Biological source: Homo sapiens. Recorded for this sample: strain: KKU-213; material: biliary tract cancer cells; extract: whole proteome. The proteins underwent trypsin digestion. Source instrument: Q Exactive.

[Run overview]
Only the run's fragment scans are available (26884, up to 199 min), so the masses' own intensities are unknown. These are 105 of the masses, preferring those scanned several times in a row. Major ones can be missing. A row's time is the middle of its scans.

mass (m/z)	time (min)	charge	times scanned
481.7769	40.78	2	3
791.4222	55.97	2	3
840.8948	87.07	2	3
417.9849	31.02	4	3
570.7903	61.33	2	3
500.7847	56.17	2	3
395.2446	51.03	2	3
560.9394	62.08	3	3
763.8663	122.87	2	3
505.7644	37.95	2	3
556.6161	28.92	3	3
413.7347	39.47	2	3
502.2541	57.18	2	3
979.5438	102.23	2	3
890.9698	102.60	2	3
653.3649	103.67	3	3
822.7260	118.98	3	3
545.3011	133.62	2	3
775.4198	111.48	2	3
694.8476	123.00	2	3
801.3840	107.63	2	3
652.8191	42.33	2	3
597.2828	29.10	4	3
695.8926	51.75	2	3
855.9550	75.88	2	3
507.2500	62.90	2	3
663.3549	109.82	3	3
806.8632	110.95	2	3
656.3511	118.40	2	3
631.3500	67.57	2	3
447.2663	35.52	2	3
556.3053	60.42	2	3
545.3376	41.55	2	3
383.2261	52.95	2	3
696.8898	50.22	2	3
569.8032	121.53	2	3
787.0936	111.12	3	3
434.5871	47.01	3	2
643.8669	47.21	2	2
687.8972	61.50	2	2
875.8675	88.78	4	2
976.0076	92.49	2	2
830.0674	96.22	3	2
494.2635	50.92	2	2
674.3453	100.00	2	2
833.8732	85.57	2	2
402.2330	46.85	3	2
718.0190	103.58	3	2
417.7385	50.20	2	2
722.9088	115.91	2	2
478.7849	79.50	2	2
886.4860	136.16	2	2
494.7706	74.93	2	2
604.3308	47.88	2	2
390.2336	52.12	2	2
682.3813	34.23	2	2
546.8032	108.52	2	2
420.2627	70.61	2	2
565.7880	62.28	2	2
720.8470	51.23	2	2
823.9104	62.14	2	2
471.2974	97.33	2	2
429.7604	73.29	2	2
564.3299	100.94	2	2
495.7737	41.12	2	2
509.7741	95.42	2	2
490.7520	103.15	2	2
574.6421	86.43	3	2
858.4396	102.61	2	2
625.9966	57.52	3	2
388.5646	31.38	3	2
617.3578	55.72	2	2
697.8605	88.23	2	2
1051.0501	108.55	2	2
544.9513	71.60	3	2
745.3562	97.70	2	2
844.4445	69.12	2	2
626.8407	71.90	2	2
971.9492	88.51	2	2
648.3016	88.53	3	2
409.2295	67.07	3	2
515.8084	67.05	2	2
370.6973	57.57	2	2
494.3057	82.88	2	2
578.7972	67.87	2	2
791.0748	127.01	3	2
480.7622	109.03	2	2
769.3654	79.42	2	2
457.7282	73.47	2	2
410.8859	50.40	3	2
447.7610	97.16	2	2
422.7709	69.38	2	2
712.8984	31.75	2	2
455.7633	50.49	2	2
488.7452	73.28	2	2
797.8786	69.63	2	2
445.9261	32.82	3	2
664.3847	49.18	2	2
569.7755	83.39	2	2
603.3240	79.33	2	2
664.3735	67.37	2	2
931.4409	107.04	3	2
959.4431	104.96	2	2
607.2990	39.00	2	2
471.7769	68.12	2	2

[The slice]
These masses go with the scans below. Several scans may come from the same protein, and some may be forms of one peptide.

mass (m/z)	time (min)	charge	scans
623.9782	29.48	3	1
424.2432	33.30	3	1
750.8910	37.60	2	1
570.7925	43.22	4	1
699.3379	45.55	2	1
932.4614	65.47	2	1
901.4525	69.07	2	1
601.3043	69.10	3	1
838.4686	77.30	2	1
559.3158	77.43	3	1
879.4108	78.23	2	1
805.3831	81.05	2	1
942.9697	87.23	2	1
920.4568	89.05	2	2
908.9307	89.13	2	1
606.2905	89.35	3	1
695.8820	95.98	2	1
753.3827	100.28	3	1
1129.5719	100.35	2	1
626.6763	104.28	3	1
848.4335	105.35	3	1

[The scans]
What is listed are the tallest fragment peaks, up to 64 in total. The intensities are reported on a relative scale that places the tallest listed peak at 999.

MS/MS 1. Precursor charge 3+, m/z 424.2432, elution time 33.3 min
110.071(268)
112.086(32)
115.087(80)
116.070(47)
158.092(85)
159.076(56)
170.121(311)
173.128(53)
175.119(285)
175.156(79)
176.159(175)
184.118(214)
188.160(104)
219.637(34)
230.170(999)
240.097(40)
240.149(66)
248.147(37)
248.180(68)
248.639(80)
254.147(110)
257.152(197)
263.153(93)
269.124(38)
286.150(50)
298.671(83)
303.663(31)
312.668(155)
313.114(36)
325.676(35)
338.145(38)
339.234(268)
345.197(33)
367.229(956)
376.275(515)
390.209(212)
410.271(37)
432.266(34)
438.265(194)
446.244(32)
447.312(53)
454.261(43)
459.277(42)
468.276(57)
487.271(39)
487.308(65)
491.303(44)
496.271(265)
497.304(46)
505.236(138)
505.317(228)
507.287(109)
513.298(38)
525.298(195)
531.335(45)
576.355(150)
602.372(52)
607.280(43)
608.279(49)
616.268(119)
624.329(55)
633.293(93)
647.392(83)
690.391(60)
Likeliest peptide: [TMT6plex]-HEQAAEK[TMT6plex]
How sure: firm, 99%
Alternative assignments: none found
Identified fragments:
110.071(268) = imm. H
112.086(32) = ?
115.087(80) = ?
116.070(47) = ?
158.092(85) = ?
159.076(56) = ?
170.121(311) = ?
173.128(53) = ?
175.119(285) = ?
175.156(79) = ?
176.159(175) = ?
184.118(214) = b1++
188.160(104) = ?
219.637(34) = ?
230.170(999) = whole tag
240.097(40) = ?
240.149(66) = ?
248.147(37) = ?
248.180(68) = ?
248.639(80) = b2++
254.147(110) = ?
257.152(197) = ?
263.153(93) = ?
269.124(38) = ?
286.150(50) = ?
298.671(83) = ?
303.663(31) = b3-H2O++
312.668(155) = b3++
313.114(36) = ?
325.676(35) = ?
338.145(38) = ?
339.234(268) = a1+
345.197(33) = ?
367.229(956) = b1+
376.275(515) = y1+
390.209(212) = ?
410.271(37) = ?
432.266(34) = ?
438.265(194) = ?
446.244(32) = ?
447.312(53) = ?
454.261(43) = ?
459.277(42) = ?
468.276(57) = a2+
487.271(39) = ?
487.308(65) = y2-H2O+
491.303(44) = ?
496.271(265) = b2+
497.304(46) = ?
505.236(138) = ?
505.317(228) = y2+
507.287(109) = ?
513.298(38) = ?
525.298(195) = ?
531.335(45) = ?
576.355(150) = y3+
602.372(52) = ?
607.280(43) = ?
608.279(49) = ?
616.268(119) = ?
624.329(55) = b3+
633.293(93) = ?
647.392(83) = y4+
690.391(60) = ?

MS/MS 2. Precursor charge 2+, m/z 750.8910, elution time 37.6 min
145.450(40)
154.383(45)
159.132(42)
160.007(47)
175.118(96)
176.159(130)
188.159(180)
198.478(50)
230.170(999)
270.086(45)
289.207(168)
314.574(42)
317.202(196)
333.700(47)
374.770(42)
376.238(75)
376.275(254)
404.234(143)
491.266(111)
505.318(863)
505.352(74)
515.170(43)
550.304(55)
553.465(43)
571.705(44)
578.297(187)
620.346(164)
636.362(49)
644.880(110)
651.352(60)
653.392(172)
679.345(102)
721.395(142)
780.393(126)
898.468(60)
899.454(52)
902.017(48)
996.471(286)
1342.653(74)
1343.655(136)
Likeliest peptide: [TMT6plex]-SSSSTTTN[Deamidated]EK[TMT6plex]
How sure: firm, 99%
Alternative assignments: none found
Identified fragments:
145.450(40) = ?
154.383(45) = ?
159.132(42) = ?
160.007(47) = ?
175.118(96) = ?
176.159(130) = ?
188.159(180) = ?
198.478(50) = ?
230.170(999) = whole tag
270.086(45) = ?
289.207(168) = a1+
314.574(42) = ?
317.202(196) = b1+
333.700(47) = ?
374.770(42) = ?
376.238(75) = a2+
376.275(254) = y1+
404.234(143) = b2+
491.266(111) = b3+
505.318(863) = y2+
505.352(74) = ?
515.170(43) = ?
550.304(55) = a4+
553.465(43) = ?
571.705(44) = ?
578.297(187) = b4+
620.346(164) = y3+
636.362(49) = ?
644.880(110) = ?
651.352(60) = a5+
653.392(172) = ?
679.345(102) = b5+
721.395(142) = y4+
780.393(126) = b6+
898.468(60) = ?
899.454(52) = ?
902.017(48) = ?
996.471(286) = b8+
1342.653(74) = ?
1343.655(136) = ?

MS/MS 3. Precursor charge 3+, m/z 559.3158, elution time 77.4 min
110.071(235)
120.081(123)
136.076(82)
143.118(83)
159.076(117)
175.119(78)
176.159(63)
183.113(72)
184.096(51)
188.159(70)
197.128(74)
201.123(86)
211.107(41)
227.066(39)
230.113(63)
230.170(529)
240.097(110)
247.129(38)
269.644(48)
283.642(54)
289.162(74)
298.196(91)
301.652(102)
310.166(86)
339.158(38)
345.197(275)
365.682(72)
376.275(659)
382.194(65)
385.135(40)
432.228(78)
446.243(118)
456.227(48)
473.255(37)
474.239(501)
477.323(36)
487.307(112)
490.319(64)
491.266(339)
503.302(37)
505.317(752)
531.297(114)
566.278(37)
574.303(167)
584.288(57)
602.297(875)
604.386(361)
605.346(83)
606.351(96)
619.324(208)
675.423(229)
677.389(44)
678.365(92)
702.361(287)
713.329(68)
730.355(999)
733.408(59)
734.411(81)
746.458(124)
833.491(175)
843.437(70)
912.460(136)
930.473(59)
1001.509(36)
Likeliest peptide: [TMT6plex]-DEQQISAAVEK[TMT6plex]
How sure: firm, 99%
Alternative assignments: none found
Identified fragments:
110.071(235) = ?
120.081(123) = ?
136.076(82) = ?
143.118(83) = ?
159.076(117) = int SA
175.119(78) = ?
176.159(63) = ?
183.113(72) = int IS-H2O
184.096(51) = ?
188.159(70) = ?
197.128(74) = ?
201.123(86) = int IS
211.107(41) = ?
227.066(39) = ?
230.113(63) = int SAA
230.170(529) = whole tag
240.097(110) = ?
247.129(38) = ?
269.644(48) = ?
283.642(54) = ?
289.162(74) = ?
298.196(91) = ?
301.652(102) = ?
310.166(86) = ?
339.158(38) = ?
345.197(275) = b1+
365.682(72) = ?
376.275(659) = y1+
382.194(65) = ?
385.135(40) = ?
432.228(78) = ?
446.243(118) = a2+
456.227(48) = b2-H2O+
473.255(37) = ?
474.239(501) = b2+
477.323(36) = ?
487.307(112) = y2-H2O+
490.319(64) = ?
491.266(339) = ?
503.302(37) = ?
505.317(752) = y2+
531.297(114) = ?
566.278(37) = ?
574.303(167) = a3+
584.288(57) = b3-H2O+
602.297(875) = b3+
604.386(361) = y3+
605.346(83) = ?
606.351(96) = ?
619.324(208) = ?
675.423(229) = y4+
677.389(44) = ?
678.365(92) = ?
702.361(287) = a4+
713.329(68) = b4-NH3+
730.355(999) = b4+
733.408(59) = ?
734.411(81) = ?
746.458(124) = y5+
833.491(175) = y6+
843.437(70) = b5+
912.460(136) = b6-H2O+
930.473(59) = b6+
1001.509(36) = b7+

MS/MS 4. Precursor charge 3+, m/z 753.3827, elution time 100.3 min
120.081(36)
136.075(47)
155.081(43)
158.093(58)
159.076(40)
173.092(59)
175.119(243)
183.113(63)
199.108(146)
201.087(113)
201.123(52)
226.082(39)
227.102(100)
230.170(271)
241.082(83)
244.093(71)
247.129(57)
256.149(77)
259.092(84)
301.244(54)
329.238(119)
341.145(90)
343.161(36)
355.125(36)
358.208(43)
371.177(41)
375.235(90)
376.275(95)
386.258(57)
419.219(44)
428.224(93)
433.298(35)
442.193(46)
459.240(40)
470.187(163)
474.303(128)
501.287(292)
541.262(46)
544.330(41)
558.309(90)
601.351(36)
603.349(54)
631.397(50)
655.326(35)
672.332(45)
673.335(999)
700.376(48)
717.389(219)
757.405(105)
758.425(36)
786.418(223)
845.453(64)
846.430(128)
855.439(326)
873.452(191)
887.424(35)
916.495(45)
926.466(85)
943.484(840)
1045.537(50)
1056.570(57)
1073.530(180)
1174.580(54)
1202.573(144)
Likeliest peptide: [TMT6plex]-VGDGDLSAEEIPENEVSLR
How sure: firm, 99%
Alternative assignments: none found
Identified fragments:
120.081(36) = ?
136.075(47) = ?
155.081(43) = ?
158.093(58) = y1-NH3+
159.076(40) = int SA
173.092(59) = int AE-CO
175.119(243) = y1+
183.113(63) = int LS-H2O
199.108(146) = int PE-CO
201.087(113) = int AE
201.123(52) = int LS
226.082(39) = int EN-H2O
227.102(100) = int PE
230.170(271) = whole tag
241.082(83) = int EE-H2O
244.093(71) = int EN
247.129(57) = ?
256.149(77) = ?
259.092(84) = int EE
301.244(54) = a1+
329.238(119) = b1+
341.145(90) = int PEN
343.161(36) = int NEV
355.125(36) = ?
358.208(43) = y3-NH3+
371.177(41) = ?
375.235(90) = y3+
376.275(95) = ?
386.258(57) = b2+
419.219(44) = ?
428.224(93) = ?
433.298(35) = ?
442.193(46) = ?
459.240(40) = ?
470.187(163) = int PENE
474.303(128) = y4+
501.287(292) = b3+
541.262(46) = ?
544.330(41) = ?
558.309(90) = b4+
601.351(36) = ?
603.349(54) = y5+
631.397(50) = ?
655.326(35) = b5-H2O+
672.332(45) = ?
673.335(999) = b5+
700.376(48) = ?
717.389(219) = y6+
757.405(105) = ?
758.425(36) = a6+
786.418(223) = b6+
845.453(64) = a7+
846.430(128) = y7+
855.439(326) = b7-H2O+
873.452(191) = b7+
887.424(35) = ?
916.495(45) = ?
926.466(85) = ?
943.484(840) = y8+
1045.537(50) = a9+
1056.570(57) = y9+
1073.530(180) = b9+
1174.580(54) = a10+
1202.573(144) = b10+

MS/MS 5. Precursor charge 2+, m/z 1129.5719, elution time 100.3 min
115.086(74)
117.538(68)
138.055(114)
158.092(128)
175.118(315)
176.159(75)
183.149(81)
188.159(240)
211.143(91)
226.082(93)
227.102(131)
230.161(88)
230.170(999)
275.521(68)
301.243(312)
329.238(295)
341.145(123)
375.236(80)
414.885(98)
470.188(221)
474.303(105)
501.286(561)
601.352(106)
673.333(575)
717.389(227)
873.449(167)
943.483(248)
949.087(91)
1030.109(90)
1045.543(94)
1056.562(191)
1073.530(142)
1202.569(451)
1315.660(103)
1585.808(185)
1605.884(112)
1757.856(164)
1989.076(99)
The same neutral mass as scan 4, in a different charge state and at about the same time. Recurring here: that scan's b9+, b10+, y1+, y3+, y4+, y6+, y8+ and y9+.
Likeliest peptide: [TMT6plex]-VGDGDLSAEEIPENEVSLR
How sure: firm, 99%
Alternative assignments: none found
Identified fragments:
115.086(74) = ?
117.538(68) = ?
138.055(114) = ?
158.092(128) = y1-NH3+
175.118(315) = y1+
176.159(75) = ?
183.149(81) = int IP-CO
188.159(240) = ?
211.143(91) = int IP
226.082(93) = ?
227.102(131) = int PE
230.161(88) = ?
230.170(999) = whole tag
275.521(68) = ?
301.243(312) = a1+
329.238(295) = b1+
341.145(123) = int PEN
375.236(80) = y3+
414.885(98) = ?
470.188(221) = int PENE
474.303(105) = y4+
501.286(561) = b3+
601.352(106) = ?
673.333(575) = b5+
717.389(227) = y6+
873.449(167) = b7+
943.483(248) = y8+
949.087(91) = ?
1030.109(90) = ?
1045.543(94) = ?
1056.562(191) = y9+
1073.530(142) = b9+
1202.569(451) = b10+
1315.660(103) = b11+
1585.808(185) = y14+
1605.884(112) = ?
1757.856(164) = y16+
1989.076(99) = ?

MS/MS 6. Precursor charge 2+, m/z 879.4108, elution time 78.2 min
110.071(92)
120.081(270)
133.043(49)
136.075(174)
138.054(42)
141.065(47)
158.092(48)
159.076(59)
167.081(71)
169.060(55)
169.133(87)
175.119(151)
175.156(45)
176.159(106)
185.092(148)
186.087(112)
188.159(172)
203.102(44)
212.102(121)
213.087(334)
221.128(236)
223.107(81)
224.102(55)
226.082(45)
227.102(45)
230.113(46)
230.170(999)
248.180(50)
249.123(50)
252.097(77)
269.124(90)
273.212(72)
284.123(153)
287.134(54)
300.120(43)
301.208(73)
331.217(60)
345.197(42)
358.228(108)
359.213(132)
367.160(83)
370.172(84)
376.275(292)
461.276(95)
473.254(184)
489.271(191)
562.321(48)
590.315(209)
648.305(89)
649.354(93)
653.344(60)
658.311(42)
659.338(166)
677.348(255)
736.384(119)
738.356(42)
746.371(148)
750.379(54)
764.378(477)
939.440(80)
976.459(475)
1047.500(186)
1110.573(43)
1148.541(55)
Likeliest peptide: [TMT6plex]-AGMTSSPDATTGQTFG
How sure: firm, 99%
Alternative assignments: none found
Identified fragments:
110.071(92) = ?
120.081(270) = imm. F
133.043(49) = ?
136.075(174) = ?
138.054(42) = ?
141.065(47) = ?
158.092(48) = ?
159.076(59) = ?
167.081(71) = ?
169.060(55) = ?
169.133(87) = ?
175.119(151) = ?
175.156(45) = ?
176.159(106) = ?
185.092(148) = ?
186.087(112) = ?
188.159(172) = ?
203.102(44) = ?
212.102(121) = ?
213.087(334) = ?
221.128(236) = ?
223.107(81) = y2+
224.102(55) = ?
226.082(45) = ?
227.102(45) = ?
230.113(46) = ?
230.170(999) = whole tag
248.180(50) = ?
249.123(50) = ?
252.097(77) = ?
269.124(90) = int TGQ-H2O
273.212(72) = a1+
284.123(153) = int PDA
287.134(54) = int TGQ
300.120(43) = int SPD
301.208(73) = b1+
331.217(60) = ?
345.197(42) = ?
358.228(108) = b2+
359.213(132) = ?
367.160(83) = ?
370.172(84) = ?
376.275(292) = ?
461.276(95) = a3+
473.254(184) = ?
489.271(191) = b3+
562.321(48) = a4+
590.315(209) = b4+
648.305(89) = ?
649.354(93) = a5+
653.344(60) = ?
658.311(42) = ?
659.338(166) = b5-H2O+
677.348(255) = b5+
736.384(119) = a6+
738.356(42) = ?
746.371(148) = b6-H2O+
750.379(54) = ?
764.378(477) = b6+
939.440(80) = ?
976.459(475) = b8+
1047.500(186) = b9+
1110.573(43) = ?
1148.541(55) = b10+

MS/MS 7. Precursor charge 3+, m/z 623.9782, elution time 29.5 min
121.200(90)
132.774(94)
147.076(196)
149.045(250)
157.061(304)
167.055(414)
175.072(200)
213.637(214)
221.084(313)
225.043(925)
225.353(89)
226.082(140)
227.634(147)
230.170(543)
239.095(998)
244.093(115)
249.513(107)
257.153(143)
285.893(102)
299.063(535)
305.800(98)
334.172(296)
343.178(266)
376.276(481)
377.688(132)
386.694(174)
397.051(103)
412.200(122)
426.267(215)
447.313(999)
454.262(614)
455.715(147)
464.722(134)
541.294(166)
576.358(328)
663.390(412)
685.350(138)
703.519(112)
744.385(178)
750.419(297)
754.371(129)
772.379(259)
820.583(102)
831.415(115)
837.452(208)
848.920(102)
Likeliest peptide: [TMT6plex]-SHSSGSSSSSSSEAK[TMT6plex]
How sure: firm, 99%
Alternative assignments: none found
Identified fragments:
121.200(90) = ?
132.774(94) = ?
147.076(196) = int SS-CO
149.045(250) = ?
157.061(304) = int SS-H2O
167.055(414) = ?
175.072(200) = int SS
213.637(214) = ?
221.084(313) = ?
225.043(925) = ?
225.353(89) = ?
226.082(140) = ?
227.634(147) = b2++
230.170(543) = whole tag
239.095(998) = ?
244.093(115) = ?
249.513(107) = ?
257.153(143) = ?
285.893(102) = ?
299.063(535) = ?
305.800(98) = ?
334.172(296) = b5-H2O++
343.178(266) = b5++
376.276(481) = y1+
377.688(132) = b6-H2O++
386.694(174) = b6++
397.051(103) = ?
412.200(122) = ?
426.267(215) = a2+
447.313(999) = y2+
454.262(614) = b2+
455.715(147) = ?
464.722(134) = b8-H2O++
541.294(166) = b3+
576.358(328) = y3+
663.390(412) = y4+
685.350(138) = b5+
703.519(112) = ?
744.385(178) = a6+
750.419(297) = y5+
754.371(129) = b6-H2O+
772.379(259) = b6+
820.583(102) = ?
831.415(115) = ?
837.452(208) = y6+
848.920(102) = ?

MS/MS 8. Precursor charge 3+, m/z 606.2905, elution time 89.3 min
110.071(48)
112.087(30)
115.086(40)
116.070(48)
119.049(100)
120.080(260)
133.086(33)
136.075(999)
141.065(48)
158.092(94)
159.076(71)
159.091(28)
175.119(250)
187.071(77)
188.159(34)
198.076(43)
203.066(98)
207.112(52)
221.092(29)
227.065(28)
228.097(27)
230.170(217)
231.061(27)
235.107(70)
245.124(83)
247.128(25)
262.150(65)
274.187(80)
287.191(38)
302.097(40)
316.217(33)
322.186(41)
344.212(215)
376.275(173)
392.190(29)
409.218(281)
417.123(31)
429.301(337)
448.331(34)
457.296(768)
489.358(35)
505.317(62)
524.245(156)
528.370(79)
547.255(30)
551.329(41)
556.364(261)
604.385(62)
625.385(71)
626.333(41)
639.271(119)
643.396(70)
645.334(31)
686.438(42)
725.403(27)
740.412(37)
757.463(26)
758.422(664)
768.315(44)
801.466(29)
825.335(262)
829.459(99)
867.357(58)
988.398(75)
Likeliest peptide: [TMT6plex]-GGLVSDAYGEDDFSR
How sure: firm, 99%
Alternative assignments: none found
Identified fragments:
110.071(48) = ?
112.087(30) = imm. R-NH3
115.086(40) = ?
116.070(48) = ?
119.049(100) = ?
120.080(260) = imm. F
133.086(33) = ?
136.075(999) = imm. Y
141.065(48) = ?
158.092(94) = y1-NH3+
159.076(71) = int DA-CO
159.091(28) = ?
175.119(250) = y1+
187.071(77) = int DA
188.159(34) = ?
198.076(43) = ?
203.066(98) = int SD
207.112(52) = int AY-CO
221.092(29) = int YG
227.065(28) = ?
228.097(27) = ?
230.170(217) = whole tag
231.061(27) = int DD
235.107(70) = int AY
245.124(83) = y2-NH3+
247.128(25) = ?
262.150(65) = y2+
274.187(80) = ?
287.191(38) = b1+
302.097(40) = int GED
316.217(33) = a2+
322.186(41) = ?
344.212(215) = b2+
376.275(173) = ?
392.190(29) = y3-NH3+
409.218(281) = y3+
417.123(31) = int GEDD
429.301(337) = a3+
448.331(34) = ?
457.296(768) = b3+
489.358(35) = ?
505.317(62) = ?
524.245(156) = y4+
528.370(79) = a4+
547.255(30) = ?
551.329(41) = ?
556.364(261) = b4+
604.385(62) = ?
625.385(71) = b5-H2O+
626.333(41) = ?
639.271(119) = y5+
643.396(70) = b5+
645.334(31) = ?
686.438(42) = ?
725.403(27) = ?
740.412(37) = b6-H2O+
757.463(26) = ?
758.422(664) = b6+
768.315(44) = y6+
801.466(29) = a7+
825.335(262) = y7+
829.459(99) = b7+
867.357(58) = ?
988.398(75) = y8+

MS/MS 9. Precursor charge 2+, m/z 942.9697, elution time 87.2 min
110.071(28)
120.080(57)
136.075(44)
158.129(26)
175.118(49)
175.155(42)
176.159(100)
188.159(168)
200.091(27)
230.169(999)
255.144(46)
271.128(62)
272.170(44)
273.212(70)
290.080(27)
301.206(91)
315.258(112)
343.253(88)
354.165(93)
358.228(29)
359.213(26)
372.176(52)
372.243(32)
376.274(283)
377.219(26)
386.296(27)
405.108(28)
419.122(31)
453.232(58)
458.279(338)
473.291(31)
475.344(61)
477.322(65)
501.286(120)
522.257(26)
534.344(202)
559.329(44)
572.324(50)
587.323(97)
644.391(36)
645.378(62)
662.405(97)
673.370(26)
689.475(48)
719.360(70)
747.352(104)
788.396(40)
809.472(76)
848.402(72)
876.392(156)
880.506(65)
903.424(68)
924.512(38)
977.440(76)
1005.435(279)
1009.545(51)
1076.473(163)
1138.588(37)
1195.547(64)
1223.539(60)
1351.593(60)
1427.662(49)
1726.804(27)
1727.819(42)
Likeliest peptide: [TMT6plex]-LDEC[Carbamidomethyl]EEAFQGTK[TMT6plex]
How sure: good, 90%
Alternative assignments: none found
Identified fragments:
110.071(28) = ?
120.080(57) = imm. F
136.075(44) = ?
158.129(26) = ?
175.118(49) = ?
175.155(42) = ?
176.159(100) = ?
188.159(168) = ?
200.091(27) = ?
230.169(999) = whole tag
255.144(46) = ?
271.128(62) = ?
272.170(44) = ?
273.212(70) = ?
290.080(27) = int EC[Carbamidomethyl]
301.206(91) = ?
315.258(112) = a1+
343.253(88) = b1+
354.165(93) = ?
358.228(29) = ?
359.213(26) = ?
372.176(52) = ?
372.243(32) = ?
376.274(283) = y1+
377.219(26) = ?
386.296(27) = ?
405.108(28) = int DEC[Carbamidomethyl]
419.122(31) = int EC[Carbamidomethyl]E
453.232(58) = ?
458.279(338) = b2+
473.291(31) = ?
475.344(61) = ?
477.322(65) = y2+
501.286(120) = ?
522.257(26) = ?
534.344(202) = y3+
559.329(44) = a3+
572.324(50) = ?
587.323(97) = b3+
644.391(36) = y4-H2O+
645.378(62) = y4-NH3+
662.405(97) = y4+
673.370(26) = ?
689.475(48) = ?
719.360(70) = a4+
747.352(104) = b4+
788.396(40) = ?
809.472(76) = y5+
848.402(72) = a5+
876.392(156) = b5+
880.506(65) = y6+
903.424(68) = ?
924.512(38) = ?
977.440(76) = a6+
1005.435(279) = b6+
1009.545(51) = y7+
1076.473(163) = b7+
1138.588(37) = y8+
1195.547(64) = a8+
1223.539(60) = b8+
1351.593(60) = b9+
1427.662(49) = y10+
1726.804(27) = ?
1727.819(42) = ?

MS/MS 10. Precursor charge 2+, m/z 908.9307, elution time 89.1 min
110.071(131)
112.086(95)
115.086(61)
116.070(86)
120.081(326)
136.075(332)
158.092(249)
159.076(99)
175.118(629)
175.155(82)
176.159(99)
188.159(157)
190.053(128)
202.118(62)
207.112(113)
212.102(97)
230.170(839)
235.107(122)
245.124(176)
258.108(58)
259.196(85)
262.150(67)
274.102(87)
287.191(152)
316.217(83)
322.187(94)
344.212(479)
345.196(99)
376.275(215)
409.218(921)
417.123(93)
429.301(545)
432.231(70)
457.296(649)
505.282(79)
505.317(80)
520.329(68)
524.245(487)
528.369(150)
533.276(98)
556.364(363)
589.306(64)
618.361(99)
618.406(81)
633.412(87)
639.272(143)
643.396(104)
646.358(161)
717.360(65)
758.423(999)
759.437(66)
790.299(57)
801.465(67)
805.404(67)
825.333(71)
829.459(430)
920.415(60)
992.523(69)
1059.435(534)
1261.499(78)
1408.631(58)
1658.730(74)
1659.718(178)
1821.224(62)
Same neutral mass as scan 8, at another charge and at about the same time. Shared peaks include that scan's b6+, b7+, y1+, y2+, y3+, y4+, y5+ and y7+.
Likeliest peptide: [TMT6plex]-GGLVSDAYGEDDFSR
How sure: firm, 99%
Alternative assignments: none found
Identified fragments:
110.071(131) = ?
112.086(95) = imm. R-NH3
115.086(61) = ?
116.070(86) = ?
120.081(326) = imm. F
136.075(332) = imm. Y
158.092(249) = y1-NH3+
159.076(99) = ?
175.118(629) = y1+
175.155(82) = ?
176.159(99) = ?
188.159(157) = ?
190.053(128) = ?
202.118(62) = ?
207.112(113) = int AY-CO
212.102(97) = ?
230.170(839) = whole tag
235.107(122) = int AY
245.124(176) = y2-NH3+
258.108(58) = ?
259.196(85) = a1+
262.150(67) = y2+
274.102(87) = int SDA
287.191(152) = b1+
316.217(83) = a2+
322.187(94) = ?
344.212(479) = b2+
345.196(99) = ?
376.275(215) = ?
409.218(921) = y3+
417.123(93) = int GEDD
429.301(545) = a3+
432.231(70) = ?
457.296(649) = b3+
505.282(79) = ?
505.317(80) = ?
520.329(68) = ?
524.245(487) = y4+
528.369(150) = a4+
533.276(98) = ?
556.364(363) = b4+
589.306(64) = ?
618.361(99) = ?
618.406(81) = ?
633.412(87) = ?
639.272(143) = y5+
643.396(104) = b5+
646.358(161) = ?
717.360(65) = ?
758.423(999) = b6+
759.437(66) = ?
790.299(57) = ?
801.465(67) = a7+
805.404(67) = ?
825.333(71) = y7+
829.459(430) = b7+
920.415(60) = ?
992.523(69) = b8+
1059.435(534) = y9+
1261.499(78) = y11+
1408.631(58) = b12+
1658.730(74) = ?
1659.718(178) = ?
1821.224(62) = ?

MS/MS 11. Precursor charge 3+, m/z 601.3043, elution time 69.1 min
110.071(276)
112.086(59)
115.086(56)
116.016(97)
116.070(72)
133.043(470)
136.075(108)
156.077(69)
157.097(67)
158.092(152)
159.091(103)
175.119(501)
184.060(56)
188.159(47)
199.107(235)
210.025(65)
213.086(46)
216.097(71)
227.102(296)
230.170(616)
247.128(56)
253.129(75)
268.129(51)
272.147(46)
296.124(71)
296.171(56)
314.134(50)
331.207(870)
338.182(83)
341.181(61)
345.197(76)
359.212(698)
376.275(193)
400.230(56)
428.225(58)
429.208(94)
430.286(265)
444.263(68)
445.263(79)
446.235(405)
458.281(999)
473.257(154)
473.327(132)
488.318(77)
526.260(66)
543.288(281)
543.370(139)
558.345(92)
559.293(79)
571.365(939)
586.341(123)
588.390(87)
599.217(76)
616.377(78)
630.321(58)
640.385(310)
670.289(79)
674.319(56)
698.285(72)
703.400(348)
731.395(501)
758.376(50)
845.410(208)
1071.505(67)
Likeliest peptide: [TMT6plex]-EVLC[Carbamidomethyl]PESQSPN[Deamidated]GVR
How sure: firm, 99%
Alternative assignments: none found
Identified fragments:
110.071(276) = ?
112.086(59) = imm. R-NH3
115.086(56) = ?
116.016(97) = ?
116.070(72) = ?
133.043(470) = imm. C(cam)
136.075(108) = ?
156.077(69) = ?
157.097(67) = int GV
158.092(152) = y1-NH3+
159.091(103) = ?
175.119(501) = y1+
184.060(56) = ?
188.159(47) = ?
199.107(235) = int PE-CO
210.025(65) = ?
213.086(46) = int PN[Deamidated]
216.097(71) = int SQ
227.102(296) = int PE
230.170(616) = whole tag
247.128(56) = ?
253.129(75) = ?
268.129(51) = ?
272.147(46) = y5++
296.124(71) = int PES-H2O
296.171(56) = ?
314.134(50) = int PES
331.207(870) = y3+
338.182(83) = ?
341.181(61) = ?
345.197(76) = ?
359.212(698) = b1+
376.275(193) = ?
400.230(56) = ?
428.225(58) = y4-H2O+
429.208(94) = y4-NH3+
430.286(265) = a2+
444.263(68) = ?
445.263(79) = ?
446.235(405) = y4+
458.281(999) = b2+
473.257(154) = ?
473.327(132) = ?
488.318(77) = ?
526.260(66) = y5-NH3+
543.288(281) = y5+
543.370(139) = a3+
558.345(92) = ?
559.293(79) = ?
571.365(939) = b3+
586.341(123) = ?
588.390(87) = ?
599.217(76) = ?
616.377(78) = ?
630.321(58) = y6+
640.385(310) = ?
670.289(79) = ?
674.319(56) = ?
698.285(72) = ?
703.400(348) = a4+
731.395(501) = b4+
758.376(50) = y7+
845.410(208) = y8+
1071.505(67) = y10+

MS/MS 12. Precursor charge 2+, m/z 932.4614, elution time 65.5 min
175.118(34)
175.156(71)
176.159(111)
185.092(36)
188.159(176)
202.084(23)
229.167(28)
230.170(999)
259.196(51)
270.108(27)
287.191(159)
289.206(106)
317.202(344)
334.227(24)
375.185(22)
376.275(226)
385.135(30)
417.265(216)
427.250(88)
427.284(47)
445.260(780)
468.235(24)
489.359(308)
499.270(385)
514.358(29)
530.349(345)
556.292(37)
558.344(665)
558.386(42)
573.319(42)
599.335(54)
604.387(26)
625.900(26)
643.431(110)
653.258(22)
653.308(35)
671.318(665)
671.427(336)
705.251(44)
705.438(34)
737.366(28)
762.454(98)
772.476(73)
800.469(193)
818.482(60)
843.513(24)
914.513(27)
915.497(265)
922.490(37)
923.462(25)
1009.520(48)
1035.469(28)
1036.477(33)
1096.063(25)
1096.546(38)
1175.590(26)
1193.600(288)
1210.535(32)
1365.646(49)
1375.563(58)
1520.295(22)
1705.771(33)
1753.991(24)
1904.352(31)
Likeliest peptide: [TMT6plex]-GPDGDPSSC[Carbamidomethyl]GTDLK[TMT6plex]
How sure: firm, 99%
Alternative assignments: none found
Identified fragments:
175.118(34) = ?
175.156(71) = ?
176.159(111) = ?
185.092(36) = ?
188.159(176) = ?
202.084(23) = ?
229.167(28) = ?
230.170(999) = whole tag
259.196(51) = a1+
270.108(27) = int PDG
287.191(159) = b1+
289.206(106) = ?
317.202(344) = ?
334.227(24) = ?
375.185(22) = ?
376.275(226) = y1+
385.135(30) = int PDGD
417.265(216) = ?
427.250(88) = ?
427.284(47) = ?
445.260(780) = ?
468.235(24) = ?
489.359(308) = y2+
499.270(385) = b3+
514.358(29) = ?
530.349(345) = ?
556.292(37) = b4+
558.344(665) = ?
558.386(42) = ?
573.319(42) = ?
599.335(54) = ?
604.387(26) = y3+
625.900(26) = ?
643.431(110) = ?
653.258(22) = ?
653.308(35) = b5-H2O+
671.318(665) = b5+
671.427(336) = ?
705.251(44) = ?
705.438(34) = y4+
737.366(28) = ?
762.454(98) = y5+
772.476(73) = ?
800.469(193) = ?
818.482(60) = ?
843.513(24) = ?
914.513(27) = ?
915.497(265) = ?
922.490(37) = y6+
923.462(25) = precursor-H2O++
1009.520(48) = y7+
1035.469(28) = ?
1036.477(33) = ?
1096.063(25) = ?
1096.546(38) = y8+
1175.590(26) = y9-H2O+
1193.600(288) = y9+
1210.535(32) = ?
1365.646(49) = y11+
1375.563(58) = b12+
1520.295(22) = ?
1705.771(33) = ?
1753.991(24) = ?
1904.352(31) = ?

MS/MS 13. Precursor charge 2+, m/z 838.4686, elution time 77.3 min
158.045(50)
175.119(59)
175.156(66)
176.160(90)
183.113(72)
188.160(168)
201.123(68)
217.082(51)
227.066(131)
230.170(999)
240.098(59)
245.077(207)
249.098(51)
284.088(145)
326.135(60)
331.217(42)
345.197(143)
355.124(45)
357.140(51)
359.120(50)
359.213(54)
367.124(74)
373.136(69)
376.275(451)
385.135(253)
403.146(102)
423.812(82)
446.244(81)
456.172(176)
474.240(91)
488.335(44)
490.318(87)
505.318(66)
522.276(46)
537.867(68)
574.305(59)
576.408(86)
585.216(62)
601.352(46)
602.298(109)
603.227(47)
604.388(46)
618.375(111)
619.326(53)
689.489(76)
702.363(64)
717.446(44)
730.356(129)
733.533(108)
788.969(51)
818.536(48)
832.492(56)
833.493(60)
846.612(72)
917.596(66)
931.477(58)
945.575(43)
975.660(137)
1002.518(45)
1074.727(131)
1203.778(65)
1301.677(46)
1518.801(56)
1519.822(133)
The same neutral mass as scan 3, in a different charge state and at about the same time. Shared peaks include scan 3's b1+, b2+, b3+, b4+, y1+, y2+, y3+ and y6+.
Likeliest peptide: [TMT6plex]-DEQQISAAVEK[TMT6plex]
How sure: firm, 99%
Alternative assignments: none found
Identified fragments:
158.045(50) = ?
175.119(59) = ?
175.156(66) = ?
176.160(90) = ?
183.113(72) = ?
188.160(168) = ?
201.123(68) = ?
217.082(51) = ?
227.066(131) = ?
230.170(999) = whole tag
240.098(59) = ?
245.077(207) = ?
249.098(51) = ?
284.088(145) = ?
326.135(60) = ?
331.217(42) = ?
345.197(143) = b1+
355.124(45) = ?
357.140(51) = ?
359.120(50) = ?
359.213(54) = ?
367.124(74) = ?
373.136(69) = ?
376.275(451) = y1+
385.135(253) = ?
403.146(102) = ?
423.812(82) = ?
446.244(81) = a2+
456.172(176) = ?
474.240(91) = b2+
488.335(44) = ?
490.318(87) = ?
505.318(66) = y2+
522.276(46) = ?
537.867(68) = ?
574.305(59) = a3+
576.408(86) = ?
585.216(62) = ?
601.352(46) = ?
602.298(109) = b3+
603.227(47) = ?
604.388(46) = y3+
618.375(111) = ?
619.326(53) = ?
689.489(76) = ?
702.363(64) = a4+
717.446(44) = ?
730.356(129) = b4+
733.533(108) = ?
788.969(51) = ?
818.536(48) = ?
832.492(56) = ?
833.493(60) = y6+
846.612(72) = ?
917.596(66) = ?
931.477(58) = ?
945.575(43) = ?
975.660(137) = ?
1002.518(45) = ?
1074.727(131) = ?
1203.778(65) = ?
1301.677(46) = ?
1518.801(56) = ?
1519.822(133) = ?

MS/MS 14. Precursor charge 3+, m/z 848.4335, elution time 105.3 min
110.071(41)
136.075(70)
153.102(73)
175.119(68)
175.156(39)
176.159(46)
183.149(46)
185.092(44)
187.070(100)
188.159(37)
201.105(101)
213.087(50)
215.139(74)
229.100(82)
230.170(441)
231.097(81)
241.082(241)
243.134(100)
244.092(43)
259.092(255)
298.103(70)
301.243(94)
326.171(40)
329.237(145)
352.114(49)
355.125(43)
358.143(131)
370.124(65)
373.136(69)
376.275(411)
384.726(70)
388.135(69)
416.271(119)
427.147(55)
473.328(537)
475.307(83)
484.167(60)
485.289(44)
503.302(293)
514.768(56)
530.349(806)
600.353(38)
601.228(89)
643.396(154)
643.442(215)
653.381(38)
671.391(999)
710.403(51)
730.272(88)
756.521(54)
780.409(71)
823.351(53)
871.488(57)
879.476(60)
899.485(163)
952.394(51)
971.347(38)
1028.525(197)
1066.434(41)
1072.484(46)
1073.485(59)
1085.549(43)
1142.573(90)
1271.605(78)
Likeliest peptide: [TMT6plex]-VSSPAPMEGGEEEEELLGPK[TMT6plex]
How sure: firm, 99%
Alternative assignments: none found
Identified fragments:
110.071(41) = ?
136.075(70) = ?
153.102(73) = ?
175.119(68) = ?
175.156(39) = ?
176.159(46) = ?
183.149(46) = ?
185.092(44) = int SP
187.070(100) = int EG
188.159(37) = ?
201.105(101) = int PM-CO
213.087(50) = ?
215.139(74) = int EL-CO
229.100(82) = int PM
230.170(441) = whole tag
231.097(81) = int EE-CO
241.082(241) = int EE-H2O
243.134(100) = int EL
244.092(43) = int EGG
259.092(255) = int EE
298.103(70) = ?
301.243(94) = a1+
326.171(40) = ?
329.237(145) = b1+
352.114(49) = ?
355.125(43) = ?
358.143(131) = int PME
370.124(65) = int EEE-H2O
373.136(69) = int EGGE
376.275(411) = y1+
384.726(70) = ?
388.135(69) = int EEE
416.271(119) = b2+
427.147(55) = ?
473.328(537) = y2+
475.307(83) = a3+
484.167(60) = ?
485.289(44) = b3-H2O+
503.302(293) = b3+
514.768(56) = ?
530.349(806) = y3+
600.353(38) = b4+
601.228(89) = int PMEGGE
643.396(154) = a5+
643.442(215) = ?
653.381(38) = b5-H2O+
671.391(999) = b5+
710.403(51) = ?
730.272(88) = ?
756.521(54) = y5+
780.409(71) = ?
823.351(53) = ?
871.488(57) = a7+
879.476(60) = ?
899.485(163) = b7+
952.394(51) = ?
971.347(38) = ?
1028.525(197) = b8+
1066.434(41) = ?
1072.484(46) = ?
1073.485(59) = ?
1085.549(43) = b9+
1142.573(90) = b10+
1271.605(78) = b11+

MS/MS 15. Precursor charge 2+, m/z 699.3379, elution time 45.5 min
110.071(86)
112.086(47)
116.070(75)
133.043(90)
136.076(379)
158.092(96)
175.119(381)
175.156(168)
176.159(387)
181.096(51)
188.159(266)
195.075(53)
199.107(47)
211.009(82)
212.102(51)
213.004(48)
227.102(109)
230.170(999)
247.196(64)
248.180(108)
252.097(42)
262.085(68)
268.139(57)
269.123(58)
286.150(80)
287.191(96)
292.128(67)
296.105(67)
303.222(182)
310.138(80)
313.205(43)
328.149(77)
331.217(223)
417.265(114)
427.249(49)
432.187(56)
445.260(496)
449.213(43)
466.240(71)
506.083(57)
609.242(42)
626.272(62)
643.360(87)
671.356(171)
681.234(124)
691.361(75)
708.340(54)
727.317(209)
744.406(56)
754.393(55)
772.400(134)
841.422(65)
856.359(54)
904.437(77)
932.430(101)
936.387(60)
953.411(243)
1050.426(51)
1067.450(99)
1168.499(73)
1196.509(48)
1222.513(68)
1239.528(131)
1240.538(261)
Likeliest peptide: [TMT6plex]-TNPETC[Carbamidomethyl]YQR
How sure: firm, 99%
Alternative assignments: none found
Identified fragments:
110.071(86) = ?
112.086(47) = imm. R-NH3
116.070(75) = ?
133.043(90) = imm. C(cam)
136.076(379) = imm. Y
158.092(96) = y1-NH3+
175.119(381) = y1+
175.156(168) = ?
176.159(387) = ?
181.096(51) = ?
188.159(266) = ?
195.075(53) = ?
199.107(47) = int PE-CO
211.009(82) = ?
212.102(51) = int NP
213.004(48) = ?
227.102(109) = int PE
230.170(999) = whole tag
247.196(64) = ?
248.180(108) = ?
252.097(42) = ?
262.085(68) = int TC[Carbamidomethyl]
268.139(57) = ?
269.123(58) = ?
286.150(80) = y2-NH3+
287.191(96) = ?
292.128(67) = int YQ
296.105(67) = ?
303.222(182) = a1+
310.138(80) = int PET-H2O
313.205(43) = ?
328.149(77) = int PET
331.217(223) = b1+
417.265(114) = a2+
427.249(49) = b2-H2O+
432.187(56) = ?
445.260(496) = b2+
449.213(43) = y3-NH3+
466.240(71) = y3+
506.083(57) = ?
609.242(42) = y4-NH3+
626.272(62) = y4+
643.360(87) = a4+
671.356(171) = b4+
681.234(124) = ?
691.361(75) = ?
708.340(54) = ?
727.317(209) = y5+
744.406(56) = a5+
754.393(55) = b5-H2O+
772.400(134) = b5+
841.422(65) = ?
856.359(54) = y6+
904.437(77) = a6+
932.430(101) = b6+
936.387(60) = y7-NH3+
953.411(243) = y7+
1050.426(51) = y8-NH3+
1067.450(99) = y8+
1168.499(73) = ?
1196.509(48) = ?
1222.513(68) = ?
1239.528(131) = ?
1240.538(261) = ?

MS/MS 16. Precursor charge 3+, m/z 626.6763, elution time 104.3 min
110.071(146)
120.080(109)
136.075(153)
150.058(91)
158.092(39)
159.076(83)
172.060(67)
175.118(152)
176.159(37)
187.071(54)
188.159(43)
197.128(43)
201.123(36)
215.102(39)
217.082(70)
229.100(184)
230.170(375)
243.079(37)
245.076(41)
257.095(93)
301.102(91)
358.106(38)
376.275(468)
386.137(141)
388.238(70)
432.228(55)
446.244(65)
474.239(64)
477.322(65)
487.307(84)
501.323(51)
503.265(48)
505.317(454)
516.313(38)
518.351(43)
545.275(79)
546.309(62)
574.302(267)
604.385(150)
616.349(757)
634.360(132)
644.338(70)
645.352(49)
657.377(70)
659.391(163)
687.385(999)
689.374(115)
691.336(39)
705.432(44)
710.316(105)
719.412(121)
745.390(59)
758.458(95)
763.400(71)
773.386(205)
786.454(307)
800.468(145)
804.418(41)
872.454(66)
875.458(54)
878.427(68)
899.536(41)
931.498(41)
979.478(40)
Likeliest peptide: [TMT6plex]-GTLDAVLTDEEEK[TMT6plex]
How sure: firm, 99%
Alternative assignments: none found
Identified fragments:
110.071(146) = ?
120.080(109) = ?
136.075(153) = ?
150.058(91) = ?
158.092(39) = ?
159.076(83) = int DA-CO
172.060(67) = ?
175.118(152) = ?
176.159(37) = ?
187.071(54) = int DA
188.159(43) = ?
197.128(43) = ?
201.123(36) = ?
215.102(39) = ?
217.082(70) = int TD
229.100(184) = ?
230.170(375) = whole tag
243.079(37) = ?
245.076(41) = int DE
257.095(93) = ?
301.102(91) = ?
358.106(38) = ?
376.275(468) = y1+
386.137(141) = ?
388.238(70) = b2+
432.228(55) = ?
446.244(65) = ?
474.239(64) = ?
477.322(65) = ?
487.307(84) = y2-H2O+
501.323(51) = b3+
503.265(48) = ?
505.317(454) = y2+
516.313(38) = ?
518.351(43) = ?
545.275(79) = ?
546.309(62) = ?
574.302(267) = ?
604.385(150) = ?
616.349(757) = b4+
634.360(132) = y3+
644.338(70) = ?
645.352(49) = ?
657.377(70) = ?
659.391(163) = a5+
687.385(999) = b5+
689.374(115) = ?
691.336(39) = ?
705.432(44) = ?
710.316(105) = ?
719.412(121) = ?
745.390(59) = y4-H2O+
758.458(95) = a6+
763.400(71) = y4+
773.386(205) = ?
786.454(307) = b6+
800.468(145) = ?
804.418(41) = ?
872.454(66) = ?
875.458(54) = ?
878.427(68) = y5+
899.536(41) = b7+
931.498(41) = ?
979.478(40) = y6+

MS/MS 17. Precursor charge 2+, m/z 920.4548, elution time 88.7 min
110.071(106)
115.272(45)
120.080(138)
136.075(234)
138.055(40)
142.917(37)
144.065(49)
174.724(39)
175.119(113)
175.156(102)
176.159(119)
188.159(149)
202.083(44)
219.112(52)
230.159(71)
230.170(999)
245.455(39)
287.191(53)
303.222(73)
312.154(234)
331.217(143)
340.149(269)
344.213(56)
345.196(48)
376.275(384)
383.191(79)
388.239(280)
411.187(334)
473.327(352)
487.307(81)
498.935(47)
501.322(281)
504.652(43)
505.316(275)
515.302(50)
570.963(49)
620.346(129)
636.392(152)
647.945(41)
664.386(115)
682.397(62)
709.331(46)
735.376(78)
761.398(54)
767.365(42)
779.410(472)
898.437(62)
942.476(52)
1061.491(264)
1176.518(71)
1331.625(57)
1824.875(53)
Likeliest peptide: [TMT6plex]-TGLYN[Deamidated]YYDDEK[TMT6plex]
How sure: firm, 99%
Alternative assignments: none found
Identified fragments:
110.071(106) = ?
115.272(45) = ?
120.080(138) = ?
136.075(234) = imm. Y
138.055(40) = ?
142.917(37) = ?
144.065(49) = ?
174.724(39) = ?
175.119(113) = ?
175.156(102) = ?
176.159(119) = ?
188.159(149) = ?
202.083(44) = ?
219.112(52) = ?
230.159(71) = ?
230.170(999) = whole tag
245.455(39) = ?
287.191(53) = ?
303.222(73) = a1+
312.154(234) = ?
331.217(143) = b1+
340.149(269) = ?
344.213(56) = ?
345.196(48) = ?
376.275(384) = y1+
383.191(79) = ?
388.239(280) = b2+
411.187(334) = ?
473.327(352) = a3+
487.307(81) = y2-H2O+
498.935(47) = ?
501.322(281) = b3+
504.652(43) = ?
505.316(275) = y2+
515.302(50) = ?
570.963(49) = ?
620.346(129) = y3+
636.392(152) = a4+
647.945(41) = ?
664.386(115) = b4+
682.397(62) = ?
709.331(46) = ?
735.376(78) = y4+
761.398(54) = b5-H2O+
767.365(42) = ?
779.410(472) = b5+
898.437(62) = y5+
942.476(52) = b6+
1061.491(264) = y6+
1176.518(71) = y7+
1331.625(57) = ?
1824.875(53) = ?

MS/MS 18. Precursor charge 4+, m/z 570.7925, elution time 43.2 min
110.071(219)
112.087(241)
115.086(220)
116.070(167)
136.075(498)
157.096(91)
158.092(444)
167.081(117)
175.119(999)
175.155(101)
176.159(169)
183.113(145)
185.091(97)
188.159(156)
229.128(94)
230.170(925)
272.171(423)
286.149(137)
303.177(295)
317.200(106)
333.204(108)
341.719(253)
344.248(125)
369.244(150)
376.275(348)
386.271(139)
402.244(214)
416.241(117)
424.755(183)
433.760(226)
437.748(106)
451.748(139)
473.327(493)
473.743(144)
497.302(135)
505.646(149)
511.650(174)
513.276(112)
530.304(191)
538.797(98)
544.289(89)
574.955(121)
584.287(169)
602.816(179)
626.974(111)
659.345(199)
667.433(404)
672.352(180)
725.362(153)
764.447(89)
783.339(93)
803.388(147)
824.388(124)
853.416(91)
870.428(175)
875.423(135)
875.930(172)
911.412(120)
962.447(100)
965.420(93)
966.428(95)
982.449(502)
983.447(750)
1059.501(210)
Likeliest peptide: [TMT6plex]-RQTEGTYRPSSEEQVGAR
How sure: firm, 99%
Alternative assignments: none found
Identified fragments:
110.071(219) = ?
112.087(241) = imm. R-NH3
115.086(220) = ?
116.070(167) = ?
136.075(498) = imm. Y
157.096(91) = ?
158.092(444) = y1-NH3+
167.081(117) = ?
175.119(999) = y1+
175.155(101) = ?
176.159(169) = ?
183.113(145) = ?
185.091(97) = ?
188.159(156) = ?
229.128(94) = y2-NH3+
230.170(925) = whole tag
272.171(423) = ?
286.149(137) = y3-NH3+
303.177(295) = y3+
317.200(106) = ?
333.204(108) = ?
341.719(253) = ?
344.248(125) = ?
369.244(150) = ?
376.275(348) = ?
386.271(139) = b1+
402.244(214) = y4+
416.241(117) = ?
424.755(183) = ?
433.760(226) = ?
437.748(106) = ?
451.748(139) = b6++
473.327(493) = ?
473.743(144) = ?
497.302(135) = b2-NH3+
505.646(149) = ?
511.650(174) = ?
513.276(112) = y5-NH3+
530.304(191) = y5+
538.797(98) = ?
544.289(89) = ?
574.955(121) = ?
584.287(169) = b13+++
602.816(179) = b8-NH3++
626.974(111) = b14+++
659.345(199) = y6+
667.433(404) = ?
672.352(180) = ?
725.362(153) = ?
764.447(89) = ?
783.339(93) = ?
803.388(147) = ?
824.388(124) = y15-H2O++
853.416(91) = ?
870.428(175) = ?
875.423(135) = y8+
875.930(172) = b13++
911.412(120) = ?
962.447(100) = y9+
965.420(93) = ?
966.428(95) = ?
982.449(502) = ?
983.447(750) = ?
1059.501(210) = y10+

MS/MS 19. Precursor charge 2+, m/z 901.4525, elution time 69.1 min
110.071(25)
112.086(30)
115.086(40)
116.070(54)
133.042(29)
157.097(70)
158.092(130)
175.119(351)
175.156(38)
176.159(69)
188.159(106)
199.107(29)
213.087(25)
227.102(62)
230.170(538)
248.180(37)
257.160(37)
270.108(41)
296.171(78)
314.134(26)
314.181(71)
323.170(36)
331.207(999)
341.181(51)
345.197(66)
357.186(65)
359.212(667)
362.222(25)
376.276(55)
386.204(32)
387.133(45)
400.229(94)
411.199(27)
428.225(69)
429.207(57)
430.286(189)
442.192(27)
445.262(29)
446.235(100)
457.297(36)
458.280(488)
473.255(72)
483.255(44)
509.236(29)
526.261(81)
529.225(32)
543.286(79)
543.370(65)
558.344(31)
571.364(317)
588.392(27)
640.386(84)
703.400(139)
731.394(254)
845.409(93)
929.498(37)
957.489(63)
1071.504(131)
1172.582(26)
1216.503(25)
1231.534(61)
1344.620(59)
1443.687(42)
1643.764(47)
The same neutral mass as scan 11, at another charge and at about the same time. The peaks in common include that scan's b3+, b4+, y1+, y3+, y4+, y5+, y8+ and y10+.
Likeliest peptide: [TMT6plex]-EVLC[Carbamidomethyl]PESQSPN[Deamidated]GVR
How sure: firm, 99%
Alternative assignments: none found
Identified fragments:
110.071(25) = ?
112.086(30) = imm. R-NH3
115.086(40) = ?
116.070(54) = ?
133.042(29) = imm. C(cam)
157.097(70) = int GV
158.092(130) = y1-NH3+
175.119(351) = y1+
175.156(38) = ?
176.159(69) = ?
188.159(106) = ?
199.107(29) = int PE-CO
213.087(25) = int PN[Deamidated]
227.102(62) = int PE
230.170(538) = whole tag
248.180(37) = ?
257.160(37) = y2-NH3+
270.108(41) = int PN[Deamidated]G
296.171(78) = ?
314.134(26) = int PES
314.181(71) = y3-NH3+
323.170(36) = ?
331.207(999) = y3+
341.181(51) = ?
345.197(66) = ?
357.186(65) = ?
359.212(667) = b1+
362.222(25) = ?
376.276(55) = ?
386.204(32) = ?
387.133(45) = int C[Carbamidomethyl]PE
400.229(94) = ?
411.199(27) = ?
428.225(69) = y4-H2O+
429.207(57) = y4-NH3+
430.286(189) = a2+
442.192(27) = int PESQ
445.262(29) = ?
446.235(100) = y4+
457.297(36) = ?
458.280(488) = b2+
473.255(72) = ?
483.255(44) = ?
509.236(29) = ?
526.261(81) = y5-NH3+
529.225(32) = int PESQS
543.286(79) = y5+
543.370(65) = a3+
558.344(31) = ?
571.364(317) = b3+
588.392(27) = ?
640.386(84) = ?
703.400(139) = a4+
731.394(254) = b4+
845.409(93) = y8+
929.498(37) = a6+
957.489(63) = b6+
1071.504(131) = y10+
1172.582(26) = b8+
1216.503(25) = ?
1231.534(61) = y11+
1344.620(59) = y12+
1443.687(42) = y13+
1643.764(47) = ?

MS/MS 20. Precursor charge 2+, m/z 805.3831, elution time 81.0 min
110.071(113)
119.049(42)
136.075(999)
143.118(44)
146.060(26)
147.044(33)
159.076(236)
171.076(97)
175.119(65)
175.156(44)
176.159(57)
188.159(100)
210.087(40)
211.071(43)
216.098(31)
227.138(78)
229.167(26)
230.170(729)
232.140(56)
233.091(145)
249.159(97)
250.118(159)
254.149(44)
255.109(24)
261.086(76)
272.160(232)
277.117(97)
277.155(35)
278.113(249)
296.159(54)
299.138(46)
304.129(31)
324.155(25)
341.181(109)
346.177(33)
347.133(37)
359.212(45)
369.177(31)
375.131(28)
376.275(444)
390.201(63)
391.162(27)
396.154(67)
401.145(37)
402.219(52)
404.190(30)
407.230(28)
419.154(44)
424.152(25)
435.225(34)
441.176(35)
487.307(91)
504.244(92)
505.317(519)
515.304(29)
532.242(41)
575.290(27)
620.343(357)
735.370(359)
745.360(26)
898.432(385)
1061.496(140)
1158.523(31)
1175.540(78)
Relative to scan 17, this peptide measures about 230.14 Da lighter. Recurring here: scan 17's y1+, y2+, y3+, y4+, y5+ and y6+.
Likeliest peptide: TGLYNYYDDEK[TMT6plex]
How sure: firm, 99%
Alternative assignments: none found
Identified fragments:
110.071(113) = ?
119.049(42) = ?
136.075(999) = imm. Y
143.118(44) = ?
146.060(26) = ?
147.044(33) = ?
159.076(236) = b2+
171.076(97) = ?
175.119(65) = ?
175.156(44) = ?
176.159(57) = ?
188.159(100) = ?
210.087(40) = ?
211.071(43) = ?
216.098(31) = ?
227.138(78) = ?
229.167(26) = ?
230.170(729) = whole tag
232.140(56) = ?
233.091(145) = ?
249.159(97) = int LY-CO
250.118(159) = int YN-CO
254.149(44) = b3-H2O+
255.109(24) = ?
261.086(76) = ?
272.160(232) = b3+
277.117(97) = ?
277.155(35) = int LY
278.113(249) = int YN
296.159(54) = ?
299.138(46) = ?
304.129(31) = ?
324.155(25) = ?
341.181(109) = ?
346.177(33) = ?
347.133(37) = ?
359.212(45) = ?
369.177(31) = ?
375.131(28) = ?
376.275(444) = y1+
390.201(63) = ?
391.162(27) = ?
396.154(67) = ?
401.145(37) = ?
402.219(52) = ?
404.190(30) = ?
407.230(28) = a4+
419.154(44) = ?
424.152(25) = ?
435.225(34) = b4+
441.176(35) = int YNY
487.307(91) = y2-H2O+
504.244(92) = ?
505.317(519) = y2+
515.304(29) = ?
532.242(41) = b5-NH3+
575.290(27) = ?
620.343(357) = y3+
735.370(359) = y4+
745.360(26) = ?
898.432(385) = y5+
1061.496(140) = y6+
1158.523(31) = ?
1175.540(78) = y7+

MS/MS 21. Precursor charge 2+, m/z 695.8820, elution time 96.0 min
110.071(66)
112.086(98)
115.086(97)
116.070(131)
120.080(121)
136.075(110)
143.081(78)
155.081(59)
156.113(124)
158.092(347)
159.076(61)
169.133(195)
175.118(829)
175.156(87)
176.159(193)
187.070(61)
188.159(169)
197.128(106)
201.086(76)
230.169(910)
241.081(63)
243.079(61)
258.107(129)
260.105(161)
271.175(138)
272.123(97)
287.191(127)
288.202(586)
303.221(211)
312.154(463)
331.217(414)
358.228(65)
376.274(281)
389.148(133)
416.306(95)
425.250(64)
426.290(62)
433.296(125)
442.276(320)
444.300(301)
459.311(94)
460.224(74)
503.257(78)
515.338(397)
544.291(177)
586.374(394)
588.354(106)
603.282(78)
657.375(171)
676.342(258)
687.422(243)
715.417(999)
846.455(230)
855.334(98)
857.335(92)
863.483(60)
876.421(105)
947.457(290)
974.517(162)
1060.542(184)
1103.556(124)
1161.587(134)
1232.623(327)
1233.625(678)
Likeliest peptide: [TMT6plex]-TLAAEMQELR
How sure: firm, 99%
Alternative assignments: none found
Identified fragments:
110.071(66) = ?
112.086(98) = imm. R-NH3
115.086(97) = int AA-CO
116.070(131) = ?
120.080(121) = ?
136.075(110) = ?
143.081(78) = int AA
155.081(59) = ?
156.113(124) = ?
158.092(347) = y1-NH3+
159.076(61) = ?
169.133(195) = ?
175.118(829) = y1+
175.156(87) = ?
176.159(193) = ?
187.070(61) = ?
188.159(169) = ?
197.128(106) = ?
201.086(76) = int AE
230.169(910) = whole tag
241.081(63) = ?
243.079(61) = ?
258.107(129) = int QE
260.105(161) = int MQ
271.175(138) = y2-NH3+
272.123(97) = int AAE
287.191(127) = ?
288.202(586) = y2+
303.221(211) = a1+
312.154(463) = ?
331.217(414) = b1+
358.228(65) = ?
376.274(281) = ?
389.148(133) = int EMQ
416.306(95) = a2+
425.250(64) = ?
426.290(62) = b2-H2O+
433.296(125) = ?
442.276(320) = ?
444.300(301) = b2+
459.311(94) = ?
460.224(74) = ?
503.257(78) = ?
515.338(397) = b3+
544.291(177) = ?
586.374(394) = b4+
588.354(106) = ?
603.282(78) = ?
657.375(171) = ?
676.342(258) = y5+
687.422(243) = a5+
715.417(999) = b5+
846.455(230) = b6+
855.334(98) = ?
857.335(92) = ?
863.483(60) = ?
876.421(105) = y7+
947.457(290) = y8+
974.517(162) = b7+
1060.542(184) = y9+
1103.556(124) = b8+
1161.587(134) = ?
1232.623(327) = ?
1233.625(678) = ?

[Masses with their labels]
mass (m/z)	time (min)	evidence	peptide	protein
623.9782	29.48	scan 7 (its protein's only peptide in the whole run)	[TMT6plex]-SHSSGSSSSSSSEAK[TMT6plex]	PCIF1 (rests on one peptide)
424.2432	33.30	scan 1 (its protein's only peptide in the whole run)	[TMT6plex]-HEQAAEK[TMT6plex]	WWC3 (rests on one peptide)
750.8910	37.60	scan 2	[TMT6plex]-SSSSTTTN[Deamidated]EK[TMT6plex]	ARID1A
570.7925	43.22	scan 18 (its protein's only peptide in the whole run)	[TMT6plex]-RQTEGTYRPSSEEQVGAR	CRB3 (rests on one peptide)
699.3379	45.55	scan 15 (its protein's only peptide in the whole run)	[TMT6plex]-TNPETC[Carbamidomethyl]YQR	TK2 (rests on one peptide)
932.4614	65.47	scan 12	[TMT6plex]-GPDGDPSSC[Carbamidomethyl]GTDLK[TMT6plex]	RSBN1
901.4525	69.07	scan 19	[TMT6plex]-EVLC[Carbamidomethyl]PESQSPN[Deamidated]GVR	RRP1B
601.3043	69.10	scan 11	[TMT6plex]-EVLC[Carbamidomethyl]PESQSPN[Deamidated]GVR	RRP1B
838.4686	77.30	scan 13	[TMT6plex]-DEQQISAAVEK[TMT6plex]	HSDL2
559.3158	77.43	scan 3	[TMT6plex]-DEQQISAAVEK[TMT6plex]	HSDL2
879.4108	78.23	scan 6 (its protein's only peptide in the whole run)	[TMT6plex]-AGMTSSPDATTGQTFG	ZNF148 (rests on one peptide)
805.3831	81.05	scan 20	TGLYNYYDDEK[TMT6plex]	SERPINH1
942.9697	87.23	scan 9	[TMT6plex]-LDEC[Carbamidomethyl]EEAFQGTK[TMT6plex]	PSME3
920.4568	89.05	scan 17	[TMT6plex]-TGLYN[Deamidated]YYDDEK[TMT6plex]	SERPINH1
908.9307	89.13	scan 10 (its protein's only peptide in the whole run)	[TMT6plex]-GGLVSDAYGEDDFSR	SAP30BP (rests on one peptide)
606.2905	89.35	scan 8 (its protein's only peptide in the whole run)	[TMT6plex]-GGLVSDAYGEDDFSR	SAP30BP (rests on one peptide)
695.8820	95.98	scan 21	[TMT6plex]-TLAAEMQELR	CCAR2
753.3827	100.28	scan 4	[TMT6plex]-VGDGDLSAEEIPENEVSLR	RRP1B
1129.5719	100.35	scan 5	[TMT6plex]-VGDGDLSAEEIPENEVSLR	RRP1B
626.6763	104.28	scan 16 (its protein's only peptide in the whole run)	[TMT6plex]-GTLDAVLTDEEEK[TMT6plex]	METTL13 (rests on one peptide)
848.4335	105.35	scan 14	[TMT6plex]-VSSPAPMEGGEEEEELLGPK[TMT6plex]	ARID1A

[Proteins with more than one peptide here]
- Scans 2 and 14: 2 peptides of AT-rich interactive domain-containing protein 1A (ARID1A, O14497). These scans cover residues 998-1007 and 1753-1772 of its 2285 residues.
- Scans 4, 5, 11 and 19: 2 peptides of Ribosomal RNA processing protein 1 homolog B (RRP1B, Q14684). These scans cover residues 152-165 and 239-257 of its 758 residues.